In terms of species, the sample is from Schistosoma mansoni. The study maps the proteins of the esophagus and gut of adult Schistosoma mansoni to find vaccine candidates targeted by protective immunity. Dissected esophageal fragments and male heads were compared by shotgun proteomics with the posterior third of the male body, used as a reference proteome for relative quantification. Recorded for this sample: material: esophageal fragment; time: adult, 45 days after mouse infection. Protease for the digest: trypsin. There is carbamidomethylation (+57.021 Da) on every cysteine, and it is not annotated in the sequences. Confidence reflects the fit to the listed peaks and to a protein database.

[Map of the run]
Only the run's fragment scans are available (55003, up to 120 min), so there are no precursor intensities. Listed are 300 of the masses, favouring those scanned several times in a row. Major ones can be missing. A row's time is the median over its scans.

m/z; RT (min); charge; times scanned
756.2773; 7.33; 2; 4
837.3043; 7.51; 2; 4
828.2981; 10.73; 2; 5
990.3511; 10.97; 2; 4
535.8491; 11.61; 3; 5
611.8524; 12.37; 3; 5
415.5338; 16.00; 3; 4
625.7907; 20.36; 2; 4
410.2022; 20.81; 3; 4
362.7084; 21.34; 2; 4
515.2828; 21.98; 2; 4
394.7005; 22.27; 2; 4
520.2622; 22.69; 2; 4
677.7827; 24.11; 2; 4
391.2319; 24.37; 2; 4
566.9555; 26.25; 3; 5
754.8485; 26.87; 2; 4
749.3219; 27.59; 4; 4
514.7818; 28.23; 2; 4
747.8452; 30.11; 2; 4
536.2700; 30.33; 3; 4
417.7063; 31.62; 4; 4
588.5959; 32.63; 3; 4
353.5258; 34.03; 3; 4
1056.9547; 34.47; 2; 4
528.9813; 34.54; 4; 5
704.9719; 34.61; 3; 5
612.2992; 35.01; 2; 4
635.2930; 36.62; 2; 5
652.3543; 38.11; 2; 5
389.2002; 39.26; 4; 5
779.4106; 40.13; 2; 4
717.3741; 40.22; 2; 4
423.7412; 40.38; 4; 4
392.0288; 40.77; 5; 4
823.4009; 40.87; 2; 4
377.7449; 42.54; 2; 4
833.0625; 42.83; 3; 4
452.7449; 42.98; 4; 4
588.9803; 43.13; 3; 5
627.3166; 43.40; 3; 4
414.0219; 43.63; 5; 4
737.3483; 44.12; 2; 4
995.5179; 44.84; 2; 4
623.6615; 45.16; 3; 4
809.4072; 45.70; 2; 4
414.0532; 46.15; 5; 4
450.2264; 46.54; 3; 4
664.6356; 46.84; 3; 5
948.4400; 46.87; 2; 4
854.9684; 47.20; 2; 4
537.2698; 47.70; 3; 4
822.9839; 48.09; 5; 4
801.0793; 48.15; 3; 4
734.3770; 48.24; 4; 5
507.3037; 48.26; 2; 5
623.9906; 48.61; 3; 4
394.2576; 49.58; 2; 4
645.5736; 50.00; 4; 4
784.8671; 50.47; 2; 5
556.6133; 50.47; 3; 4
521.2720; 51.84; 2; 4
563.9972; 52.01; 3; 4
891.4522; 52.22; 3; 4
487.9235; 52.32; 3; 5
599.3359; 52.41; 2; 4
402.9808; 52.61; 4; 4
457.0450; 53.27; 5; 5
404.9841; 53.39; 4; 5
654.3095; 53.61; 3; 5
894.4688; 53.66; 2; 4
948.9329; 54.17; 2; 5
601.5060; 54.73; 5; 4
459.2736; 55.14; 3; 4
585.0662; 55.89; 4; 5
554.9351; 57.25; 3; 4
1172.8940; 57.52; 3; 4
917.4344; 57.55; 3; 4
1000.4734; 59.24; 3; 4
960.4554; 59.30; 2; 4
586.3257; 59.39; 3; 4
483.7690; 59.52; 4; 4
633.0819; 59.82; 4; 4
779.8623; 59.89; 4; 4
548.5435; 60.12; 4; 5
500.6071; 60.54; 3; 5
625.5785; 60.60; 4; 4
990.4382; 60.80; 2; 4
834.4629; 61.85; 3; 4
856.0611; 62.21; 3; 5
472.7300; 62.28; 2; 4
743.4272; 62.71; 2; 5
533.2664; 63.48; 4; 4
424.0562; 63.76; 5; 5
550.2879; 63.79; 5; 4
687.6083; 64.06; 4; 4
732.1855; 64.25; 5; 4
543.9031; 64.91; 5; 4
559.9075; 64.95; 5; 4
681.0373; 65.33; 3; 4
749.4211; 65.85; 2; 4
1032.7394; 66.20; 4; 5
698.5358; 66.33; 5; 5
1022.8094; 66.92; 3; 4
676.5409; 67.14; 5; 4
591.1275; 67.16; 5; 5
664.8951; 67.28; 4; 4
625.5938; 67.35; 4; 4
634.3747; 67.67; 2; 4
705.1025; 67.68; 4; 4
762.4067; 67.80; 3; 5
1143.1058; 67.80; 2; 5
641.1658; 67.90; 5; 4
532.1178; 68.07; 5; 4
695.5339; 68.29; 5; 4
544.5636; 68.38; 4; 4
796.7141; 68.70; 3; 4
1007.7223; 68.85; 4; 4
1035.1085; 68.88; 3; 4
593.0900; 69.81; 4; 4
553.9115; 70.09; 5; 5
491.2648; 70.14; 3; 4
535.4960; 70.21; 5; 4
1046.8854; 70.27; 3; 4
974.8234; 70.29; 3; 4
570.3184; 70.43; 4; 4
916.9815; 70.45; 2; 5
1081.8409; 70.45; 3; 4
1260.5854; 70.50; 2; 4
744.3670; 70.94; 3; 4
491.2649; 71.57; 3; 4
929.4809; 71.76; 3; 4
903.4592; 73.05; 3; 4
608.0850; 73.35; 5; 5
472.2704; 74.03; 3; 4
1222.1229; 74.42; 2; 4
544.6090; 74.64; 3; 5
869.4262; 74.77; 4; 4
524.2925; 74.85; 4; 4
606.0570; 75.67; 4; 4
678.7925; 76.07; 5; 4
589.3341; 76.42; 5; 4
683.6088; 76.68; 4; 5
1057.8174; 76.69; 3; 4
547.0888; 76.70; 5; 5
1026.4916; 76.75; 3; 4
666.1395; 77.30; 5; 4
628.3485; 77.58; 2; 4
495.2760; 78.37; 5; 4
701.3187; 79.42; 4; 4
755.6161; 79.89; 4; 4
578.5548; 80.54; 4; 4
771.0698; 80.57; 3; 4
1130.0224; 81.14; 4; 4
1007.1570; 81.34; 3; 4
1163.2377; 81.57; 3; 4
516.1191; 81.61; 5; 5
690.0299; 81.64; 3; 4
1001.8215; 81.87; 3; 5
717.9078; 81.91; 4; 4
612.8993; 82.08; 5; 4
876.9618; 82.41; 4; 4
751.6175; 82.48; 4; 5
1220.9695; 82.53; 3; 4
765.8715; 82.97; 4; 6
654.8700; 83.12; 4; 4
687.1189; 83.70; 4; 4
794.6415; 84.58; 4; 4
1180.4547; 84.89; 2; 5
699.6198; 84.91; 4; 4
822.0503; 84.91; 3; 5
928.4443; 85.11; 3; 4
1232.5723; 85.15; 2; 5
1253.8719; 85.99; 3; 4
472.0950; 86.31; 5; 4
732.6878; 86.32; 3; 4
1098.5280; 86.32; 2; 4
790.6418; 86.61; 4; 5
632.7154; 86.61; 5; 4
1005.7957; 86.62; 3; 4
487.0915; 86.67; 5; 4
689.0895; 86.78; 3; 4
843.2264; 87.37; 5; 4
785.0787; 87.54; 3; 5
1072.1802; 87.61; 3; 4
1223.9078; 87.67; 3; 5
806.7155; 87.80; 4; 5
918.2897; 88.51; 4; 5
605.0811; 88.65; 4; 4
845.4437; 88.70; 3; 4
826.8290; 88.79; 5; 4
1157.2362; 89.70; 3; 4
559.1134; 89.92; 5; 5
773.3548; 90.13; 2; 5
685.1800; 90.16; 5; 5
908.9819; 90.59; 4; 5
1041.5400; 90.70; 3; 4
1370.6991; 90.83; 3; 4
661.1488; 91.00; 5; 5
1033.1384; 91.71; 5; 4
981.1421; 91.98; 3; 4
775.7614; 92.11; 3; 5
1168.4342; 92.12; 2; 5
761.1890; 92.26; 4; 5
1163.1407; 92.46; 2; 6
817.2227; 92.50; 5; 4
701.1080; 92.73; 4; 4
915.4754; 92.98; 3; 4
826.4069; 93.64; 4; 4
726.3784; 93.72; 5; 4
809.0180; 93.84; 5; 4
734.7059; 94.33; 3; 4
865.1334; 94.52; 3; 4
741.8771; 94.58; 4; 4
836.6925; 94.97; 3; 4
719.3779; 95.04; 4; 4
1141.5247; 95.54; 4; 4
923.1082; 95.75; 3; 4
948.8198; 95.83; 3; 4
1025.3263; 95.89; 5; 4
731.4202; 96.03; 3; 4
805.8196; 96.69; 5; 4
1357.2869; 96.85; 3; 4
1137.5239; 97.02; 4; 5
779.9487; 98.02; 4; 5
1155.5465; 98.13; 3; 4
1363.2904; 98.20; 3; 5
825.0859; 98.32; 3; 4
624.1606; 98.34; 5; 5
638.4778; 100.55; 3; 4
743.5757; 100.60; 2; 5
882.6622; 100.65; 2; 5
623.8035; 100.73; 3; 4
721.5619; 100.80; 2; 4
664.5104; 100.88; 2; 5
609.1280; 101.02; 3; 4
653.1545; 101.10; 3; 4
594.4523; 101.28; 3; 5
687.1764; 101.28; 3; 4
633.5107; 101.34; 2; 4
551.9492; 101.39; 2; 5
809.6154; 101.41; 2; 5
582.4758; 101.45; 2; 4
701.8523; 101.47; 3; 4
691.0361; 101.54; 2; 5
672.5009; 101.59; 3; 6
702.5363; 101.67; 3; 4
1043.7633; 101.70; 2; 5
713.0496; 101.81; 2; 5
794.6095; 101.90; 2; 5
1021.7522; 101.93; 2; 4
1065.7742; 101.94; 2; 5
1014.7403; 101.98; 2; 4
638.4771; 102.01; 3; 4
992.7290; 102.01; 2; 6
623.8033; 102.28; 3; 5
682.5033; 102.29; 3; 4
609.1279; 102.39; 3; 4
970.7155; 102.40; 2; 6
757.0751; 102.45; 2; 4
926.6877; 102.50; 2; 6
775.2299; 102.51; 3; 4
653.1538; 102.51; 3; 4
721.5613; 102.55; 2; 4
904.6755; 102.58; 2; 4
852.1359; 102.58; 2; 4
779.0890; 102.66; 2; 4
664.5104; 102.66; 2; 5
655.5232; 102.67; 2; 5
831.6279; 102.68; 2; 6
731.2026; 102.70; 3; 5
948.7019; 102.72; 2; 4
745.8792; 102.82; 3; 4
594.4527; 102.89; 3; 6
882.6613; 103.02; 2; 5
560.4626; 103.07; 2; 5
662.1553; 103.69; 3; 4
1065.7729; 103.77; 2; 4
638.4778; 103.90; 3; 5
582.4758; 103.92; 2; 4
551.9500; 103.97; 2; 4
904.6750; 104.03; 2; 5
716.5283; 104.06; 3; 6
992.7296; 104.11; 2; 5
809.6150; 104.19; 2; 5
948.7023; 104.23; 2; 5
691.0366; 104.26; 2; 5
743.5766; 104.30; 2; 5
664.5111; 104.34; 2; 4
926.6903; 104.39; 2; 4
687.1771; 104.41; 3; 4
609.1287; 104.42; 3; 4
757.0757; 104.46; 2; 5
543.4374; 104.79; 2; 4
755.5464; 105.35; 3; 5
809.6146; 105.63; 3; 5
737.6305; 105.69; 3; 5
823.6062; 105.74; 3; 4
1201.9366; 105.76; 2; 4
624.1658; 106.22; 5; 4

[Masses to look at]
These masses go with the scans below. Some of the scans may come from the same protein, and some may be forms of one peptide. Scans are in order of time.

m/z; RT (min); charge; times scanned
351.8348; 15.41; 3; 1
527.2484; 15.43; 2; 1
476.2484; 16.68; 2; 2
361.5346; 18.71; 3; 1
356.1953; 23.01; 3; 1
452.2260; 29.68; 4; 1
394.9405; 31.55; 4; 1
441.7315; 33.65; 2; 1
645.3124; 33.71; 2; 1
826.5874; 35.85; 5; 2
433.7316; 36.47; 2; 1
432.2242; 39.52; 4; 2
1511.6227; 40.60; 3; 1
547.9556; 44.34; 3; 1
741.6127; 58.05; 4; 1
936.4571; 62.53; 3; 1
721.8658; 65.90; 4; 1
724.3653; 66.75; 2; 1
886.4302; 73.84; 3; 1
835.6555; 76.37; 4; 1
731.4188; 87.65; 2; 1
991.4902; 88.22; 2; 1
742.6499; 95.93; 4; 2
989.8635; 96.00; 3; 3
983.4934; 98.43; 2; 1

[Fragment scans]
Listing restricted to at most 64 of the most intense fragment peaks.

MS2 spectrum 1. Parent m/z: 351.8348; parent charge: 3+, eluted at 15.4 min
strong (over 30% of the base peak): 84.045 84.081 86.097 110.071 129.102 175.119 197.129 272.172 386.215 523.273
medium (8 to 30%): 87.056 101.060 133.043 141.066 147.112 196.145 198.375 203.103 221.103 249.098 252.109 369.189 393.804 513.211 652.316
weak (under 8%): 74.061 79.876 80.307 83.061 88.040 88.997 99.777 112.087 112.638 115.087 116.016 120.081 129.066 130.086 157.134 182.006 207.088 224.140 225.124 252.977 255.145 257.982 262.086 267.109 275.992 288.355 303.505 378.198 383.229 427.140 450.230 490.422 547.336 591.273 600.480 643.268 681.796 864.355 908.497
Peak assignments:
y1+	175.119
y2+	272.172
y3+	386.215
y4+	523.273
y5+	652.316
y2-NH3+	255.145
y3-NH3+	369.189
b2-H2O+	224.140
b2-NH3+	225.124
b4-H2O+	513.211
internal EH-H2O	249.098
internal HN	252.109
internal EH	267.109
internal CEH	427.140
E-H2O immonium	84.045
L/I immonium	86.097
N immonium	87.056
H immonium	110.071
R-NH3 immonium	112.087
C(cam) immonium	133.043
First choice: QLCEHNPR
Probability: 0.99
Other candidates: none found

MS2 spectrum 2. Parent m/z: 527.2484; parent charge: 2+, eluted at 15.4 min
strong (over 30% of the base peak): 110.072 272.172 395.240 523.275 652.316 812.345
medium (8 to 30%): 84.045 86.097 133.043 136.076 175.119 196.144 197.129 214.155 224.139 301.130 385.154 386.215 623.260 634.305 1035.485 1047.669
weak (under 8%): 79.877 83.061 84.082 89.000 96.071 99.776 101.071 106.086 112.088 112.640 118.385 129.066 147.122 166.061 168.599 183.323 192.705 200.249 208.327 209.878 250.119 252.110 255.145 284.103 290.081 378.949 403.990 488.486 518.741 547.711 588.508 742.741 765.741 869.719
Same neutral mass as scan 1, in a different charge state and at about the same time. Shared peaks include scan 1's y1+, y2+, y3+, y4+ and y5+.
Peak assignments:
y1+	175.119
y2+	272.172
y3+	386.215
y4+	523.275
y5+	652.316
y6+	812.345
y2-NH3+	255.145
y5-H2O+	634.305
b2-H2O+	224.139
b3-NH3+	385.154
a1+	101.071
a2+	214.155
internal HN	252.110
internal CE	290.081
E-H2O immonium	84.045
L/I immonium	86.097
H immonium	110.072
R-NH3 immonium	112.088
C(cam) immonium	133.043
First choice: QLCEHNPR
Probability: 0.99
Other candidates: none found

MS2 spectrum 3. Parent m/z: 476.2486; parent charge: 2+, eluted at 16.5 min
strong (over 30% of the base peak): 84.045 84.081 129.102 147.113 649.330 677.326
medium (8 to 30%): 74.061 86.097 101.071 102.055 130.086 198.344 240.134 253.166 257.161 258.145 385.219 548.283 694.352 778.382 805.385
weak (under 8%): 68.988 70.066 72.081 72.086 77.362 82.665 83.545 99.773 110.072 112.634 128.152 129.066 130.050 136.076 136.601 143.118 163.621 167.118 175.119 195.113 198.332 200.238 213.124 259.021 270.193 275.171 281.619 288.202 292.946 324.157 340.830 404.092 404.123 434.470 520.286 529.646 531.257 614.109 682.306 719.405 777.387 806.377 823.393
Peak assignments:
y1+	147.113
y2+	275.171
y5+	682.306
b2+	270.193
b3+	385.219
b4+	548.283
b5+	677.326
b6+	805.385
y1-H2O+	129.102
y1-NH3+	130.086
y2-H2O+	257.161
y2-NH3+	258.145
b2-NH3+	253.166
b4-NH3+	531.257
a4+	520.286
a5+	649.330
a6+	777.387
E-H2O immonium	84.045
K-NH3 immonium	84.081
L/I immonium	86.097
Q immonium	101.071
E immonium	102.055
Y immonium	136.076
First choice: LRDYEQK
Probability: 0.99
Other candidates: none found

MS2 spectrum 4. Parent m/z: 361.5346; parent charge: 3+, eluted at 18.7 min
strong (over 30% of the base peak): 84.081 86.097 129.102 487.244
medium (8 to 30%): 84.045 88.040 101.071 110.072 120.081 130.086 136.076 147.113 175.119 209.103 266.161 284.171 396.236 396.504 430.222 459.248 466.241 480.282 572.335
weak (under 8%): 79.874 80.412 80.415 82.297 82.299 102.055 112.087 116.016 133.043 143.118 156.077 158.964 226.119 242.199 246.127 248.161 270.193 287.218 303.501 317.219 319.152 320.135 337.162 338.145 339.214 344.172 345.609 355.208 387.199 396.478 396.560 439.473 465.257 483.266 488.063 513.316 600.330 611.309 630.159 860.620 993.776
Peak assignments:
y1+	147.113
y2+	284.171
y3+	355.208
y4+	483.266
b2+	270.193
b3+	430.222
b4+	487.244
b5+	600.330
y1-H2O+	129.102
y1-NH3+	130.086
y2-H2O+	266.161
y4-H2O+	465.257
y4-NH3+	466.241
a2+	242.199
a4+	459.248
a5+	572.335
internal AH	209.103
internal QAH	337.162
Q-NH3 immonium	84.045
K-NH3 immonium	84.081
L/I immonium	86.097
Q immonium	101.071
H immonium	110.072
R-NH3 immonium	112.087
C(cam) immonium	133.043
First choice: RLCGIQAHK
Probability: 0.99
Other candidates: none found

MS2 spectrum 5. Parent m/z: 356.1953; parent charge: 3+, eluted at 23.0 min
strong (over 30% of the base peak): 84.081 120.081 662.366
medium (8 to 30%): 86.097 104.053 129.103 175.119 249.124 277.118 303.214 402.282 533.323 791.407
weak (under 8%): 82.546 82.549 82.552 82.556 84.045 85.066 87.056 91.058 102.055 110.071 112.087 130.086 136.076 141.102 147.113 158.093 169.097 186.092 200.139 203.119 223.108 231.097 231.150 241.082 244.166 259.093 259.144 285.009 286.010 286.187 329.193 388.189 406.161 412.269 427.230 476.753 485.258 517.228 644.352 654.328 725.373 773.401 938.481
Peak assignments:
y1+	175.119
y2+	303.214
y3+	402.282
y4+	533.323
y5+	662.366
y6+	791.407
y7+	938.481
y1-NH3+	158.093
y2-NH3+	286.187
y5-H2O+	644.352
y6-H2O+	773.401
b2-NH3+	259.144
b3-NH3+	388.189
b4-NH3+	517.228
internal EE-CO	231.097
internal EE-H2O	241.082
internal FE-CO	249.124
internal EE	259.093
internal FE	277.118
internal FEE	406.161
E-H2O immonium	84.045
K-NH3 immonium	84.081
E immonium	102.055
M immonium	104.053
R-NH3 immonium	112.087
F immonium	120.081
First choice: KFEEMVKR
Probability: 0.99
Other candidates: none found

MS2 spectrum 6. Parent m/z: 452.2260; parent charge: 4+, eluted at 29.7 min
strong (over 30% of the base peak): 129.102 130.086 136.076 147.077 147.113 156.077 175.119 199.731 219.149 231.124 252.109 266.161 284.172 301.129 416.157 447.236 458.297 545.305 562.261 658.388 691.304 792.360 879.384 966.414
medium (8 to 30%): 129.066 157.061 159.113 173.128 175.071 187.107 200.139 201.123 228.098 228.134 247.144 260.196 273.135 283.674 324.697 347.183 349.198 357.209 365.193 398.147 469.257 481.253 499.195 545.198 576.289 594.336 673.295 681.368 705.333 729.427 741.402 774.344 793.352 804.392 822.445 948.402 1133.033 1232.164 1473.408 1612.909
Peak assignments:
y1+	147.113
y2+	284.172
y3+	447.236
y4+	562.261
y5+	691.304
y6+	792.360
y7+	879.384
y8+	966.414
b4+	481.253
b5+	594.336
b6+	741.402
y1-H2O+	129.102
y1-NH3+	130.086
y2-H2O+	266.161
y5-H2O+	673.295
y6-H2O+	774.344
y8-H2O+	948.402
b3-H2O+	349.198
internal SS-CO	147.077
internal SS-H2O	157.061
internal VS-CO	159.113
internal SS	175.071
internal VS	187.107
internal NL-CO	200.139
internal FV-CO	219.149
internal NL	228.134
internal FV	247.144
internal HN	252.109
internal YH-CO	273.135
internal YH	301.129
internal HNL	365.193
internal DYH	416.157
internal EDYH	545.198
Y immonium	136.076
First choice: TKHNLFVSSTEDYHK
Probability: 0.99
Other candidates: none found

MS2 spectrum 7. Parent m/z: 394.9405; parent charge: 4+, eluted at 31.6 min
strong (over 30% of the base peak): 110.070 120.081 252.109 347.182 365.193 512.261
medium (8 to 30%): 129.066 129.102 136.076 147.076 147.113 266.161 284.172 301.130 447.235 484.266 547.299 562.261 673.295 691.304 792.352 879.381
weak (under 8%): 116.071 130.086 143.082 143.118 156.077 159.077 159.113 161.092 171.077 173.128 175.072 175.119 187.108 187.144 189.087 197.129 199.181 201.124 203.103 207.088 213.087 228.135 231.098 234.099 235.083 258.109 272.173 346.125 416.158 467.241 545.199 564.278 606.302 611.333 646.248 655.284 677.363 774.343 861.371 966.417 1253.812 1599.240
Relative to scan 6, the neutral mass is about 229.14 Da lighter. Shared peaks include that scan's y1+, y2+, y3+, y4+, y5+, y6+, y7+ and y8+. Shifted by that mass: that scan's b4+ to 252.109 (b2+ here), b5+ to 365.193 (b3+ here), b6+ to 512.261 (b4+ here).
Peak assignments:
y1+	147.113
y2+	284.172
y3+	447.235
y4+	562.261
y5+	691.304
y6+	792.352
y7+	879.381
y8+	966.417
b2+	252.109
b3+	365.193
b4+	512.261
b5+	611.333
y1-H2O+	129.102
y1-NH3+	130.086
y2-H2O+	266.161
y5-H2O+	673.295
y6-H2O+	774.343
y7-H2O+	861.371
b2-H2O+	234.099
b2-NH3+	235.083
b3-H2O+	347.182
a4+	484.266
internal SS-CO	147.076
internal VS-CO	159.113
internal ST-CO	161.092
internal ST-H2O	171.077
internal SS	175.072
internal VS	187.108
internal ST	189.087
internal TE-CO	203.103
internal TE-H2O	213.087
internal NL	228.135
internal TE	231.098
internal YH	301.130
internal TED	346.125
internal DYH	416.158
internal EDYH	545.199
H immonium	110.070
F immonium	120.081
Y immonium	136.076
First choice: HNLFVSSTEDYHK
Probability: 0.99
Other candidates: none found

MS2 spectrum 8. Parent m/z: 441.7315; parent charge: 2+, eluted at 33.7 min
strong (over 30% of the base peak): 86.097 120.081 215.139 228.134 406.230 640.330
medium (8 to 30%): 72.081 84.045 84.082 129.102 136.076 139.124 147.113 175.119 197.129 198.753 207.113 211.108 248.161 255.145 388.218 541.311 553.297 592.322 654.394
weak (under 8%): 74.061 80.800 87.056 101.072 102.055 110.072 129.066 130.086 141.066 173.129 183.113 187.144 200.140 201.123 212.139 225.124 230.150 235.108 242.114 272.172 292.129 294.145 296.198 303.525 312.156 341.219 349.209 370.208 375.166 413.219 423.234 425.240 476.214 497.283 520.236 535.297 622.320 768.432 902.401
Peak assignments:
y1+	147.113
y2+	248.161
y3+	349.209
y4+	406.230
y5+	553.297
y6+	640.330
y1-H2O+	129.102
y1-NH3+	130.086
y2-H2O+	230.150
y4-H2O+	388.218
y6-H2O+	622.320
b2-H2O+	225.124
b3-H2O+	312.156
a1+	102.055
a2+	215.139
internal LS-CO	173.129
internal LS-H2O	183.113
internal LS	201.123
internal SF-CO	207.113
internal SF	235.108
internal SFG	292.129
T immonium	74.061
E-H2O immonium	84.045
K-NH3 immonium	84.082
L/I immonium	86.097
F immonium	120.081
First choice: ELSFGTTK
Probability: 0.99
Other candidates: none found
Another precursor seems to contribute: LNLTPAPR (2+, m/z 441.26): y1+ 175.119, b2+ 228.134, y2+ 272.172, b3+ 341.219, y5+ 541.311, y6+ 654.394, y7+ 768.432

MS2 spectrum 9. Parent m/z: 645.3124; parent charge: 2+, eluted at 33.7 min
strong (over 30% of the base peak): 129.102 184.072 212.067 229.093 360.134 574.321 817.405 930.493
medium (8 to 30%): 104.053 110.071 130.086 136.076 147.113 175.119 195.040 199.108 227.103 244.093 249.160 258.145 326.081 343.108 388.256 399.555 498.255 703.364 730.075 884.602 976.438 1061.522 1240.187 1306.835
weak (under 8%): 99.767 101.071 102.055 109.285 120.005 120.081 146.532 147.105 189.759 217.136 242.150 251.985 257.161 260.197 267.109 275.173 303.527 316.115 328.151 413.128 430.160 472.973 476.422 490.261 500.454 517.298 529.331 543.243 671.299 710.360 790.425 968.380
Peak assignments:
y1+	147.113
y2+	275.173
y3+	388.256
y4+	517.298
y5+	574.321
y6+	703.364
y7+	817.405
y8+	930.493
y9+	1061.522
b2+	229.093
b3+	360.134
y1-H2O+	129.102
y1-NH3+	130.086
y2-H2O+	257.161
y2-NH3+	258.145
b2-NH3+	212.067
b3-NH3+	343.108
internal LQ	242.150
internal NE	244.093
internal EGE	316.115
internal NEGE	430.160
Q immonium	101.071
E immonium	102.055
M immonium	104.053
First choice: NNMINEGELQK
Probability: 0.99
Other candidates: none found

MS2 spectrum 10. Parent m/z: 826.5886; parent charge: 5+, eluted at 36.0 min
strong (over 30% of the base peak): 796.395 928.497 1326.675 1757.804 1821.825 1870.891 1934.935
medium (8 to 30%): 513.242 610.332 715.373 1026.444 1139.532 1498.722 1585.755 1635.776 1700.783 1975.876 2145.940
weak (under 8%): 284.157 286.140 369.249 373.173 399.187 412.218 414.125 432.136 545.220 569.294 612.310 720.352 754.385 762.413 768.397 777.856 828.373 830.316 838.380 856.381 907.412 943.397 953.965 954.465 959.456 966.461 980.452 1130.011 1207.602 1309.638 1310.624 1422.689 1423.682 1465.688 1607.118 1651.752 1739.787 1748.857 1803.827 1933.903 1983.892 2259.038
Peak assignments: no assignments
First choice: unknown

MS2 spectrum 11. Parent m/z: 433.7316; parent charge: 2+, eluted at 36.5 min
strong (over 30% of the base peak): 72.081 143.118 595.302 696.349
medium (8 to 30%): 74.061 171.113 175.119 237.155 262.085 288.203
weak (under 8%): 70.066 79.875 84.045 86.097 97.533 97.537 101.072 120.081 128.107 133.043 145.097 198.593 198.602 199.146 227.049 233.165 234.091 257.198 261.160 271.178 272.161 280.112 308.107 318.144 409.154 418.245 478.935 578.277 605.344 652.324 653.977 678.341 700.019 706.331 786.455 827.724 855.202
Peak assignments:
y1+	175.119
y2+	288.203
y4+	595.302
y5+	696.349
b2+	171.113
b3+	272.161
y2-NH3+	271.178
y3-NH3+	418.245
y4-NH3+	578.277
y5-H2O+	678.341
a2+	143.118
internal FI-CO	233.165
internal TC-CO	234.091
internal FI	261.160
internal TC	262.085
internal CF-CO	280.112
internal CF	308.107
internal TCF	409.154
V immonium	72.081
T immonium	74.061
L/I immonium	86.097
F immonium	120.081
C(cam) immonium	133.043
First choice: AVTCFIR
Probability: 0.95
Other candidates: none found

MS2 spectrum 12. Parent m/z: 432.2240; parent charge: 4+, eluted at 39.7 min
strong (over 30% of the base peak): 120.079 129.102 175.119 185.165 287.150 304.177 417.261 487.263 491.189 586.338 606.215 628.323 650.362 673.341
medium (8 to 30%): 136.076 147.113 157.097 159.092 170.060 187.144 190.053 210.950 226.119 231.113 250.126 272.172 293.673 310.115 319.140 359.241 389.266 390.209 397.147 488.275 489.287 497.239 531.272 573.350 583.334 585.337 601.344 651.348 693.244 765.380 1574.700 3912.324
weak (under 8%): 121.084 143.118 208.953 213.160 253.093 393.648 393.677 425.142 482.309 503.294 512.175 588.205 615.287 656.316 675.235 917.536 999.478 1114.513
Peak assignments:
y1+	175.119
y2+	272.172
y4+	531.272
y5+	628.323
y6+	765.380
y8+	999.478
y9+	1114.513
b2+	157.097
a2+	129.102
F immonium	120.079
F immonium 13C	121.084
First choice: GVIVDKDFSHPQMPR
Probability: 0.99
Other candidates: none found

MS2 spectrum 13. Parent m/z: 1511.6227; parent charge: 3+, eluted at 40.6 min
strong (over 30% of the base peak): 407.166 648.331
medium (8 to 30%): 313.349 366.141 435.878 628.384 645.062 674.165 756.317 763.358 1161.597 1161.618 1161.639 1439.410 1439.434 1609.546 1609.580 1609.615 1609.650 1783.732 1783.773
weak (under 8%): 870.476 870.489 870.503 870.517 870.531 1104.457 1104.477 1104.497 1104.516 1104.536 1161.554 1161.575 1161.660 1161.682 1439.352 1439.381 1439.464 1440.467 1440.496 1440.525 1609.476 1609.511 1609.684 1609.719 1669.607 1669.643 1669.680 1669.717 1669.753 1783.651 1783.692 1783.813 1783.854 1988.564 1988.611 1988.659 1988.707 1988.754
Peak assignments: no assignments
First choice: no reliable match

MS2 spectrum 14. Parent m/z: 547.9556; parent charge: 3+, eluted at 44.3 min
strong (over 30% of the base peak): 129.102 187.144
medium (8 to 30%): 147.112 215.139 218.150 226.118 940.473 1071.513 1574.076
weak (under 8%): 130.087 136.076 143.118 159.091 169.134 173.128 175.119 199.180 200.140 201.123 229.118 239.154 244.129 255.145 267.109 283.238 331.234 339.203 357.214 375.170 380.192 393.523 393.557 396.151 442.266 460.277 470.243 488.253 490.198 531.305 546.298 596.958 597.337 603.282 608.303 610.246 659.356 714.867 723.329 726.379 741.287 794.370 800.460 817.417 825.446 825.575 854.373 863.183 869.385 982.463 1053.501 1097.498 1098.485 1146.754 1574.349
Peak assignments:
y1+	147.112
y2+	218.150
y3+	331.234
y4+	460.277
y5+	597.337
y6+	726.379
y7+	825.446
y8+	940.473
y9+	1071.513
b2+	215.139
b7+	817.417
y1-H2O+	129.102
y1-NH3+	130.087
y2-H2O+	200.140
y2-NH3+	201.123
y4-H2O+	442.266
y9-H2O+	1053.501
a2+	187.144
internal LD	229.118
internal DK	244.129
internal EH	267.109
internal LDK	357.214
internal DKM	375.170
internal HEI	380.192
internal EHE	396.151
internal LDKM	488.253
internal DKMD	490.198
First choice: TILDKMDVEHEIAK
Probability: 0.99
Other candidates: none found

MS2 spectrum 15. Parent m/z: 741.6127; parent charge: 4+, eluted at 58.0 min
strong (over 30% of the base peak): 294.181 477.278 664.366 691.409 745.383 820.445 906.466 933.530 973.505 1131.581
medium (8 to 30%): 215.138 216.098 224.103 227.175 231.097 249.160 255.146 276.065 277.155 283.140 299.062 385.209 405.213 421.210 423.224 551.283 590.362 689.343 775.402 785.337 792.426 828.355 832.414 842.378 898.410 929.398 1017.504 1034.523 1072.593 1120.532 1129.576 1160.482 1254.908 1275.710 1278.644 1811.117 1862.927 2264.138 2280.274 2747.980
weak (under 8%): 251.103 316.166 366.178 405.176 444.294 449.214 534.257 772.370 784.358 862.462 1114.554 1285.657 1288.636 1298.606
Peak assignments:
y4+	477.278
y5+	590.362
y6+	691.409
y7+	820.445
y8+	933.530
b4+	385.209
b7+	772.370
First choice: LGVDCLNVGTNDMYHQNVLETLSSKR
Probability: 0.90
Other candidates: none found

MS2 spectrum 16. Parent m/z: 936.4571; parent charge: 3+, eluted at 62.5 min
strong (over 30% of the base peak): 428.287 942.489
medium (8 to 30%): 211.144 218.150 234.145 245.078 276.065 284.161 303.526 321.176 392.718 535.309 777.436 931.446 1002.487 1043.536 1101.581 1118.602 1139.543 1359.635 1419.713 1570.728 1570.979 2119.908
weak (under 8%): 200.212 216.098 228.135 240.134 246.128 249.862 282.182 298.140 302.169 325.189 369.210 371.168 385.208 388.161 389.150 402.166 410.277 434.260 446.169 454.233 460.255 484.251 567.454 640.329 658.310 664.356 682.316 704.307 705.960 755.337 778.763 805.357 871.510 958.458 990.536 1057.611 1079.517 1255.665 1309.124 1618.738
Peak assignments:
y2+	234.145
y3+	321.176
y4+	434.260
y5+	535.309
y6+	664.356
y7+	777.436
y9+	990.536
y10+	1118.602
y11+	1255.665
b4+	385.208
y10-NH3+	1101.581
y16-H2O++	931.446
b7-NH3+	755.337
internal DCL	389.150
First choice: LGVDCLNVGTNDMYHQNVLETLSSK
Probability: 0.90
Other candidates: none found
Another precursor seems to contribute: TSIPLGCFEGNQDKSDSVCLGIPLAK (3+, m/z 936.13): y2+ 218.150, b3+ 302.169, y4+ 428.287, y8+ 871.510, y10+ 1057.611

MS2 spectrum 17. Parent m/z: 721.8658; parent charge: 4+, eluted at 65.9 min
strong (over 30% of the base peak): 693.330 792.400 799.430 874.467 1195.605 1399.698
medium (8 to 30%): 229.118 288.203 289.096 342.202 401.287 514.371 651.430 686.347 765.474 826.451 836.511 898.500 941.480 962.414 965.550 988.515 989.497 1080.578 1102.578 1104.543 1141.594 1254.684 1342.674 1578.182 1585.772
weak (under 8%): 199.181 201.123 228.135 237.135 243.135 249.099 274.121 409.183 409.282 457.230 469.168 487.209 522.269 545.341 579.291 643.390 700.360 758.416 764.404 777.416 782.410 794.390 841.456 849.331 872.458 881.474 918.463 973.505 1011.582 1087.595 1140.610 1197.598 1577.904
Peak assignments:
y2+	288.203
y3+	401.287
y4+	514.371
y5+	651.430
y6+	765.474
y7+	836.511
y8+	965.550
y9+	1080.578
y10+	1195.605
y11+	1342.674
y12+	1399.698
y13+	1585.772
b7+	686.347
b8+	799.430
b9+	898.500
b10+	1011.582
b8-NH3+	782.410
b9-NH3+	881.474
First choice: VKDTGANLVICQWGFDDEANHLLLR
Probability: 0.99
Other candidates: none found

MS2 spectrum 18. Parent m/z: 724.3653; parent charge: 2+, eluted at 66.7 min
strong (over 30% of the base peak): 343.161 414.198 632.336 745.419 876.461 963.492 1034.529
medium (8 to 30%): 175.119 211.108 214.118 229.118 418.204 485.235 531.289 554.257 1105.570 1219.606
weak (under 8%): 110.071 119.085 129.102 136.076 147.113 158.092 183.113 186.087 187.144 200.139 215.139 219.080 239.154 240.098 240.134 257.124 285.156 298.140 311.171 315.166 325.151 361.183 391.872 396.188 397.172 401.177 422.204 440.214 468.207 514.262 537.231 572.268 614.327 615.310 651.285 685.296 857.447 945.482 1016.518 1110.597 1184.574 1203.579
Peak assignments: no assignments
First choice: no reliable match

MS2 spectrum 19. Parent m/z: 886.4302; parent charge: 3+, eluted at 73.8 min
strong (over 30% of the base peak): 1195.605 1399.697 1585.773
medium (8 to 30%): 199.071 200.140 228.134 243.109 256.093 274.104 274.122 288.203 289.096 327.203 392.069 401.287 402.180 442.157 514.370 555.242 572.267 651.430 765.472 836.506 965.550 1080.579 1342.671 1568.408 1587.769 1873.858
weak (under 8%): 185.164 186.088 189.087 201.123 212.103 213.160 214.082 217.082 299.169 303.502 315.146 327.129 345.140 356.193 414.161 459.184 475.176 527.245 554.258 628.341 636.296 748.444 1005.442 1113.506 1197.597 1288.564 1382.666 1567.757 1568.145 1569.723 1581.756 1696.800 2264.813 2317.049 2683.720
Against scan 17, this peptide measures about 227.17 Da lighter. The peaks in common include scan 17's y6+, y7+, y8+, y9+, y10+, y11+, y12+ and y13+. Shifted by that mass: that scan's b7+ to 459.184 (b5+ here), b8+ to 572.267 (b6+ here).
Peak assignments:
y2+	288.203
y3+	401.287
y4+	514.370
y5+	651.430
y6+	765.472
y7+	836.506
y8+	965.550
y9+	1080.579
y10+	1195.605
y11+	1342.671
y12+	1399.697
y13+	1585.773
y15+	1873.858
b2+	217.082
b3+	274.104
b4+	345.140
b5+	459.184
b6+	572.267
y6-NH3+	748.444
y12-NH3+	1382.666
y13-H2O+	1567.757
y14-NH3+	1696.800
b2-H2O+	199.071
b3-H2O+	256.093
b4-H2O+	327.129
b5-NH3+	442.157
b6-H2O+	554.258
b6-NH3+	555.242
a2+	189.087
internal LV-CO	185.164
internal AN	186.088
internal NL-CO	200.140
internal LV	213.160
internal NL	228.134
internal GAN	243.109
internal IC	274.122
internal CQ	289.096
internal ANL	299.169
internal QW	315.146
internal NLV	327.203
internal GANL	356.193
internal ICQ	402.180
internal CQW	475.176
First choice: DTGANLVICQWGFDDEANHLLLR
Probability: 0.99
Other candidates: none found

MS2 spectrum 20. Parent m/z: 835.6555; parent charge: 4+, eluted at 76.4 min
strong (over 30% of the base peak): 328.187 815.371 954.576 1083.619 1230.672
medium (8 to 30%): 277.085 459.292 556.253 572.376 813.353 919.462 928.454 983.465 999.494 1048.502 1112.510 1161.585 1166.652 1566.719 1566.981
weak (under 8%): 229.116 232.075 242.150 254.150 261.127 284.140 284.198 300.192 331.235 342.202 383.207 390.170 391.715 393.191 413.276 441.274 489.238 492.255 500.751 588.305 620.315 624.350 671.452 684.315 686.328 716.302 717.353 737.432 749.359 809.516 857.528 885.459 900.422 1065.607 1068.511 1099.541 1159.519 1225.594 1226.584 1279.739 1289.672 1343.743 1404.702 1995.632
Peak assignments:
y3+	393.191
y4+	556.253
y5+	684.315
y6+	813.353
y8+	983.465
y9+	1112.510
y10+	1225.594
b3+	284.198
b8+	686.328
b9+	815.371
b10+	928.454
b11+	999.494
b12+	1159.519
y4-CH4SO+	492.255
y5-CH4SO+	620.315
y6-CH4SO+	749.359
y8-CH4SO+	919.462
y9-CH4SO+	1048.502
y10-CH4SO+	1161.585
internal IAG	242.150
internal LSV	300.192
First choice: VIAGGGACEIACALSVAAEADKIEGLEQYAM[Oxidation]R
Probability: 0.90
Other candidates: none found

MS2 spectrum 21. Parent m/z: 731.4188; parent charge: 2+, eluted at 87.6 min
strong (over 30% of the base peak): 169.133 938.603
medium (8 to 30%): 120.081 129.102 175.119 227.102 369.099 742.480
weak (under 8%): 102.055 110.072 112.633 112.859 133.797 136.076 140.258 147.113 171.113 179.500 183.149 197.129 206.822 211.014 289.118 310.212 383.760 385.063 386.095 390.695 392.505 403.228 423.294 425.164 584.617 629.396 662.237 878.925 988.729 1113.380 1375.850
Peak assignments:
y1+	175.119
y3+	403.228
y5+	629.396
y6+	742.480
y8+	938.603
b4+	425.164
internal PVL	310.212
internal PVLL	423.294
E immonium	102.055
First choice: [Gln->pyro-Glu]-QSEPVPVLLILDR
Probability: 0.99
Other candidates: none found

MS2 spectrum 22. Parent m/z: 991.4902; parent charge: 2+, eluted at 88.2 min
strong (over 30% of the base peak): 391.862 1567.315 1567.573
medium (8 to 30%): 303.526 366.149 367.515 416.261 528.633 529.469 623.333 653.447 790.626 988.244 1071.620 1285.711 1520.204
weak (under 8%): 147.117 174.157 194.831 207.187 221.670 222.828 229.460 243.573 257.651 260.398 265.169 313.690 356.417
Peak assignments:
y3+	416.261
y10+	1071.620
y12+	1285.711
b3+	366.149
First choice: M[Oxidation]FAEMAVDAVLSVADLQR
Probability: 0.50
Other candidates: MFAEM[Oxidation]AVDAVLSVADLQR, probability 0.10

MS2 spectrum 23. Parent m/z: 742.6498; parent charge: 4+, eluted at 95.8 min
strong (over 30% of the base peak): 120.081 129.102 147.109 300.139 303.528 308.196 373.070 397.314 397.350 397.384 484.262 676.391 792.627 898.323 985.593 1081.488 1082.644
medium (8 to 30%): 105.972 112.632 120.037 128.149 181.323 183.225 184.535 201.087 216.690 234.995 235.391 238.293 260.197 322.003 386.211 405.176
Peak assignments:
y2+	260.197
y6+	676.391
y9+	985.593
y10+	1082.644
b4+	405.176
y1-H2O+	129.102
internal PMA	300.139
internal LPP	308.196
internal PMALA	484.262
F immonium	120.081
First choice: AFADALEAIPMALAENSGLPPIVTVSELK
Probability: 0.60
Other candidates: none found

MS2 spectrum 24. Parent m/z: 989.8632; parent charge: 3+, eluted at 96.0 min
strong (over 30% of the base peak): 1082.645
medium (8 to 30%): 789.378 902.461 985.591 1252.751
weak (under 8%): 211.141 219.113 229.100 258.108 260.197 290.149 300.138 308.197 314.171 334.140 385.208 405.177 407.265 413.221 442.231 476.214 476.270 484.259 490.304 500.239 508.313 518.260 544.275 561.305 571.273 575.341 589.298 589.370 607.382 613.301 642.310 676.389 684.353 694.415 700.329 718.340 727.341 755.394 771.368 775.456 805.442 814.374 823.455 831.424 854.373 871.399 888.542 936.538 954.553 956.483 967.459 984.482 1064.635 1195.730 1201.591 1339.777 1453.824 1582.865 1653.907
Peak assignments:
y2+	260.197
y4+	476.270
y5+	575.341
y6+	676.389
y7+	775.456
y8+	888.542
y9+	985.591
y10+	1082.645
y11+	1195.730
y12+	1252.751
y13+	1339.777
y14+	1453.824
y15+	1582.865
y16+	1653.907
b2+	219.113
b3+	290.149
b4+	405.177
b5+	476.214
b6+	589.298
b7+	718.340
b8+	789.378
b9+	902.461
b12+	1201.591
y10-H2O+	1064.635
b7-H2O+	700.329
b8-H2O+	771.368
a6+	561.305
internal PM	229.100
internal ADA	258.108
internal PMA	300.138
internal LPP	308.197
internal ALE	314.171
internal FAD	334.140
internal ALEA	385.208
internal PPIV	407.265
internal AIPM	413.221
internal PMALA	484.259
internal PPIVT	508.313
internal PPIVTV	607.382
internal PMALAE	613.301
First choice: AFADALEAIPMALAENSGLPPIVTVSELK
Probability: 0.99
Other candidates: none found

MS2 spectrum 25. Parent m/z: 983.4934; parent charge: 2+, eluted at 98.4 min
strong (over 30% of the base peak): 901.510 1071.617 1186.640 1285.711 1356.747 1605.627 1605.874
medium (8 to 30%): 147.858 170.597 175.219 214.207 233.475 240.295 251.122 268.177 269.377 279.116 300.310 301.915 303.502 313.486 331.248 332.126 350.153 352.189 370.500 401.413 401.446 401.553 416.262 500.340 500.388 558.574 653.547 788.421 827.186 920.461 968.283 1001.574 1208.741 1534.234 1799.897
Peak assignments:
y3+	416.262
y7+	788.421
y8+	901.510
y10+	1071.617
y11+	1186.640
y12+	1285.711
y13+	1356.747
b2+	279.116
b3+	350.153
a2+	251.122
internal AEM	332.126
First choice: MFAEMAVDAVLSVADLQR
Probability: 0.99
Other candidates: none found

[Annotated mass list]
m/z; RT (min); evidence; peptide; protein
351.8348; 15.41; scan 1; QLCEHNPR; T-complex protein 1 subunit epsilon (G4VF75)
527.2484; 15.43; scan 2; QLCEHNPR; T-complex protein 1 subunit epsilon (G4VF75)
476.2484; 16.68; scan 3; LRDYEQK; T-complex protein 1 subunit epsilon (G4VF75)
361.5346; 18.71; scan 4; RLCGIQAHK; T-complex protein 1 subunit epsilon (G4VF75)
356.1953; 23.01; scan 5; KFEEMVKR; T-complex protein 1 subunit epsilon (G4VF75)
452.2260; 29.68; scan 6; TKHNLFVSSTEDYHK; T-complex protein 1 subunit epsilon (G4VF75)
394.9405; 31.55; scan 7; HNLFVSSTEDYHK; T-complex protein 1 subunit epsilon (G4VF75)
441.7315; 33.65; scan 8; ELSFGTTK; T-complex protein 1 subunit epsilon (G4VF75)
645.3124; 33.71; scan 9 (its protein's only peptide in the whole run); NNMINEGELQK; Vesicle docking protein P115, putative (A0A3Q0KST3) (rests on one peptide)
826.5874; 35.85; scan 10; unknown; -
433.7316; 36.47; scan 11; AVTCFIR; T-complex protein 1 subunit epsilon (G4VF75)
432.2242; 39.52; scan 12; GVIVDKDFSHPQMPR; T-complex protein 1 subunit epsilon (G4VF75)
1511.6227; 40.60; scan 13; unknown; -
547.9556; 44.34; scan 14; TILDKMDVEHEIAK; T-complex protein 1 subunit epsilon (G4VF75)
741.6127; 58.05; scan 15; LGVDCLNVGTNDMYHQNVLETLSSKR; T-complex protein 1 subunit epsilon (G4VF75)
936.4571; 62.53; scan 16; LGVDCLNVGTNDMYHQNVLETLSSK; T-complex protein 1 subunit epsilon (G4VF75)
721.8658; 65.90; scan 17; VKDTGANLVICQWGFDDEANHLLLR; T-complex protein 1 subunit epsilon (G4VF75)
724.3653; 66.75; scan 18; unknown; -
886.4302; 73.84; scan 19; DTGANLVICQWGFDDEANHLLLR; T-complex protein 1 subunit epsilon (G4VF75)
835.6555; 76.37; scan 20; VIAGGGACEIACALSVAAEADKIEGLEQYAM[Oxidation]R; T-complex protein 1 subunit epsilon (G4VF75)
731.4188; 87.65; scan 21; [Gln->pyro-Glu]-QSEPVPVLLILDR; Vacuolar protein sorting-associated, putative (C4QPU2)
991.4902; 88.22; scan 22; M[Oxidation]FAEMAVDAVLSVADLQR (uncertain); T-complex protein 1 subunit epsilon (G4VF75), if the peptide is right
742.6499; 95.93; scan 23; AFADALEAIPMALAENSGLPPIVTVSELK (uncertain); T-complex protein 1 subunit epsilon (G4VF75), if the peptide is right
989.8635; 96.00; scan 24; AFADALEAIPMALAENSGLPPIVTVSELK; T-complex protein 1 subunit epsilon (G4VF75)
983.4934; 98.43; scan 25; MFAEMAVDAVLSVADLQR; T-complex protein 1 subunit epsilon (G4VF75)

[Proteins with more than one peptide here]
- Scans 1, 2, 3, 4, 5, 6, 7, 8, 11, 12, 14, 15, 16, 17, 19, 20, 24 and 25: 17 peptides of T-complex protein 1 subunit epsilon (G4VF75). These scans cover residues 32-40, 81-94, 189-206, 232-246, 267-321, 366-373, 387-393, 423-483 and 486-519 of its 545 residues. Scans 22 and 23 may belong here too.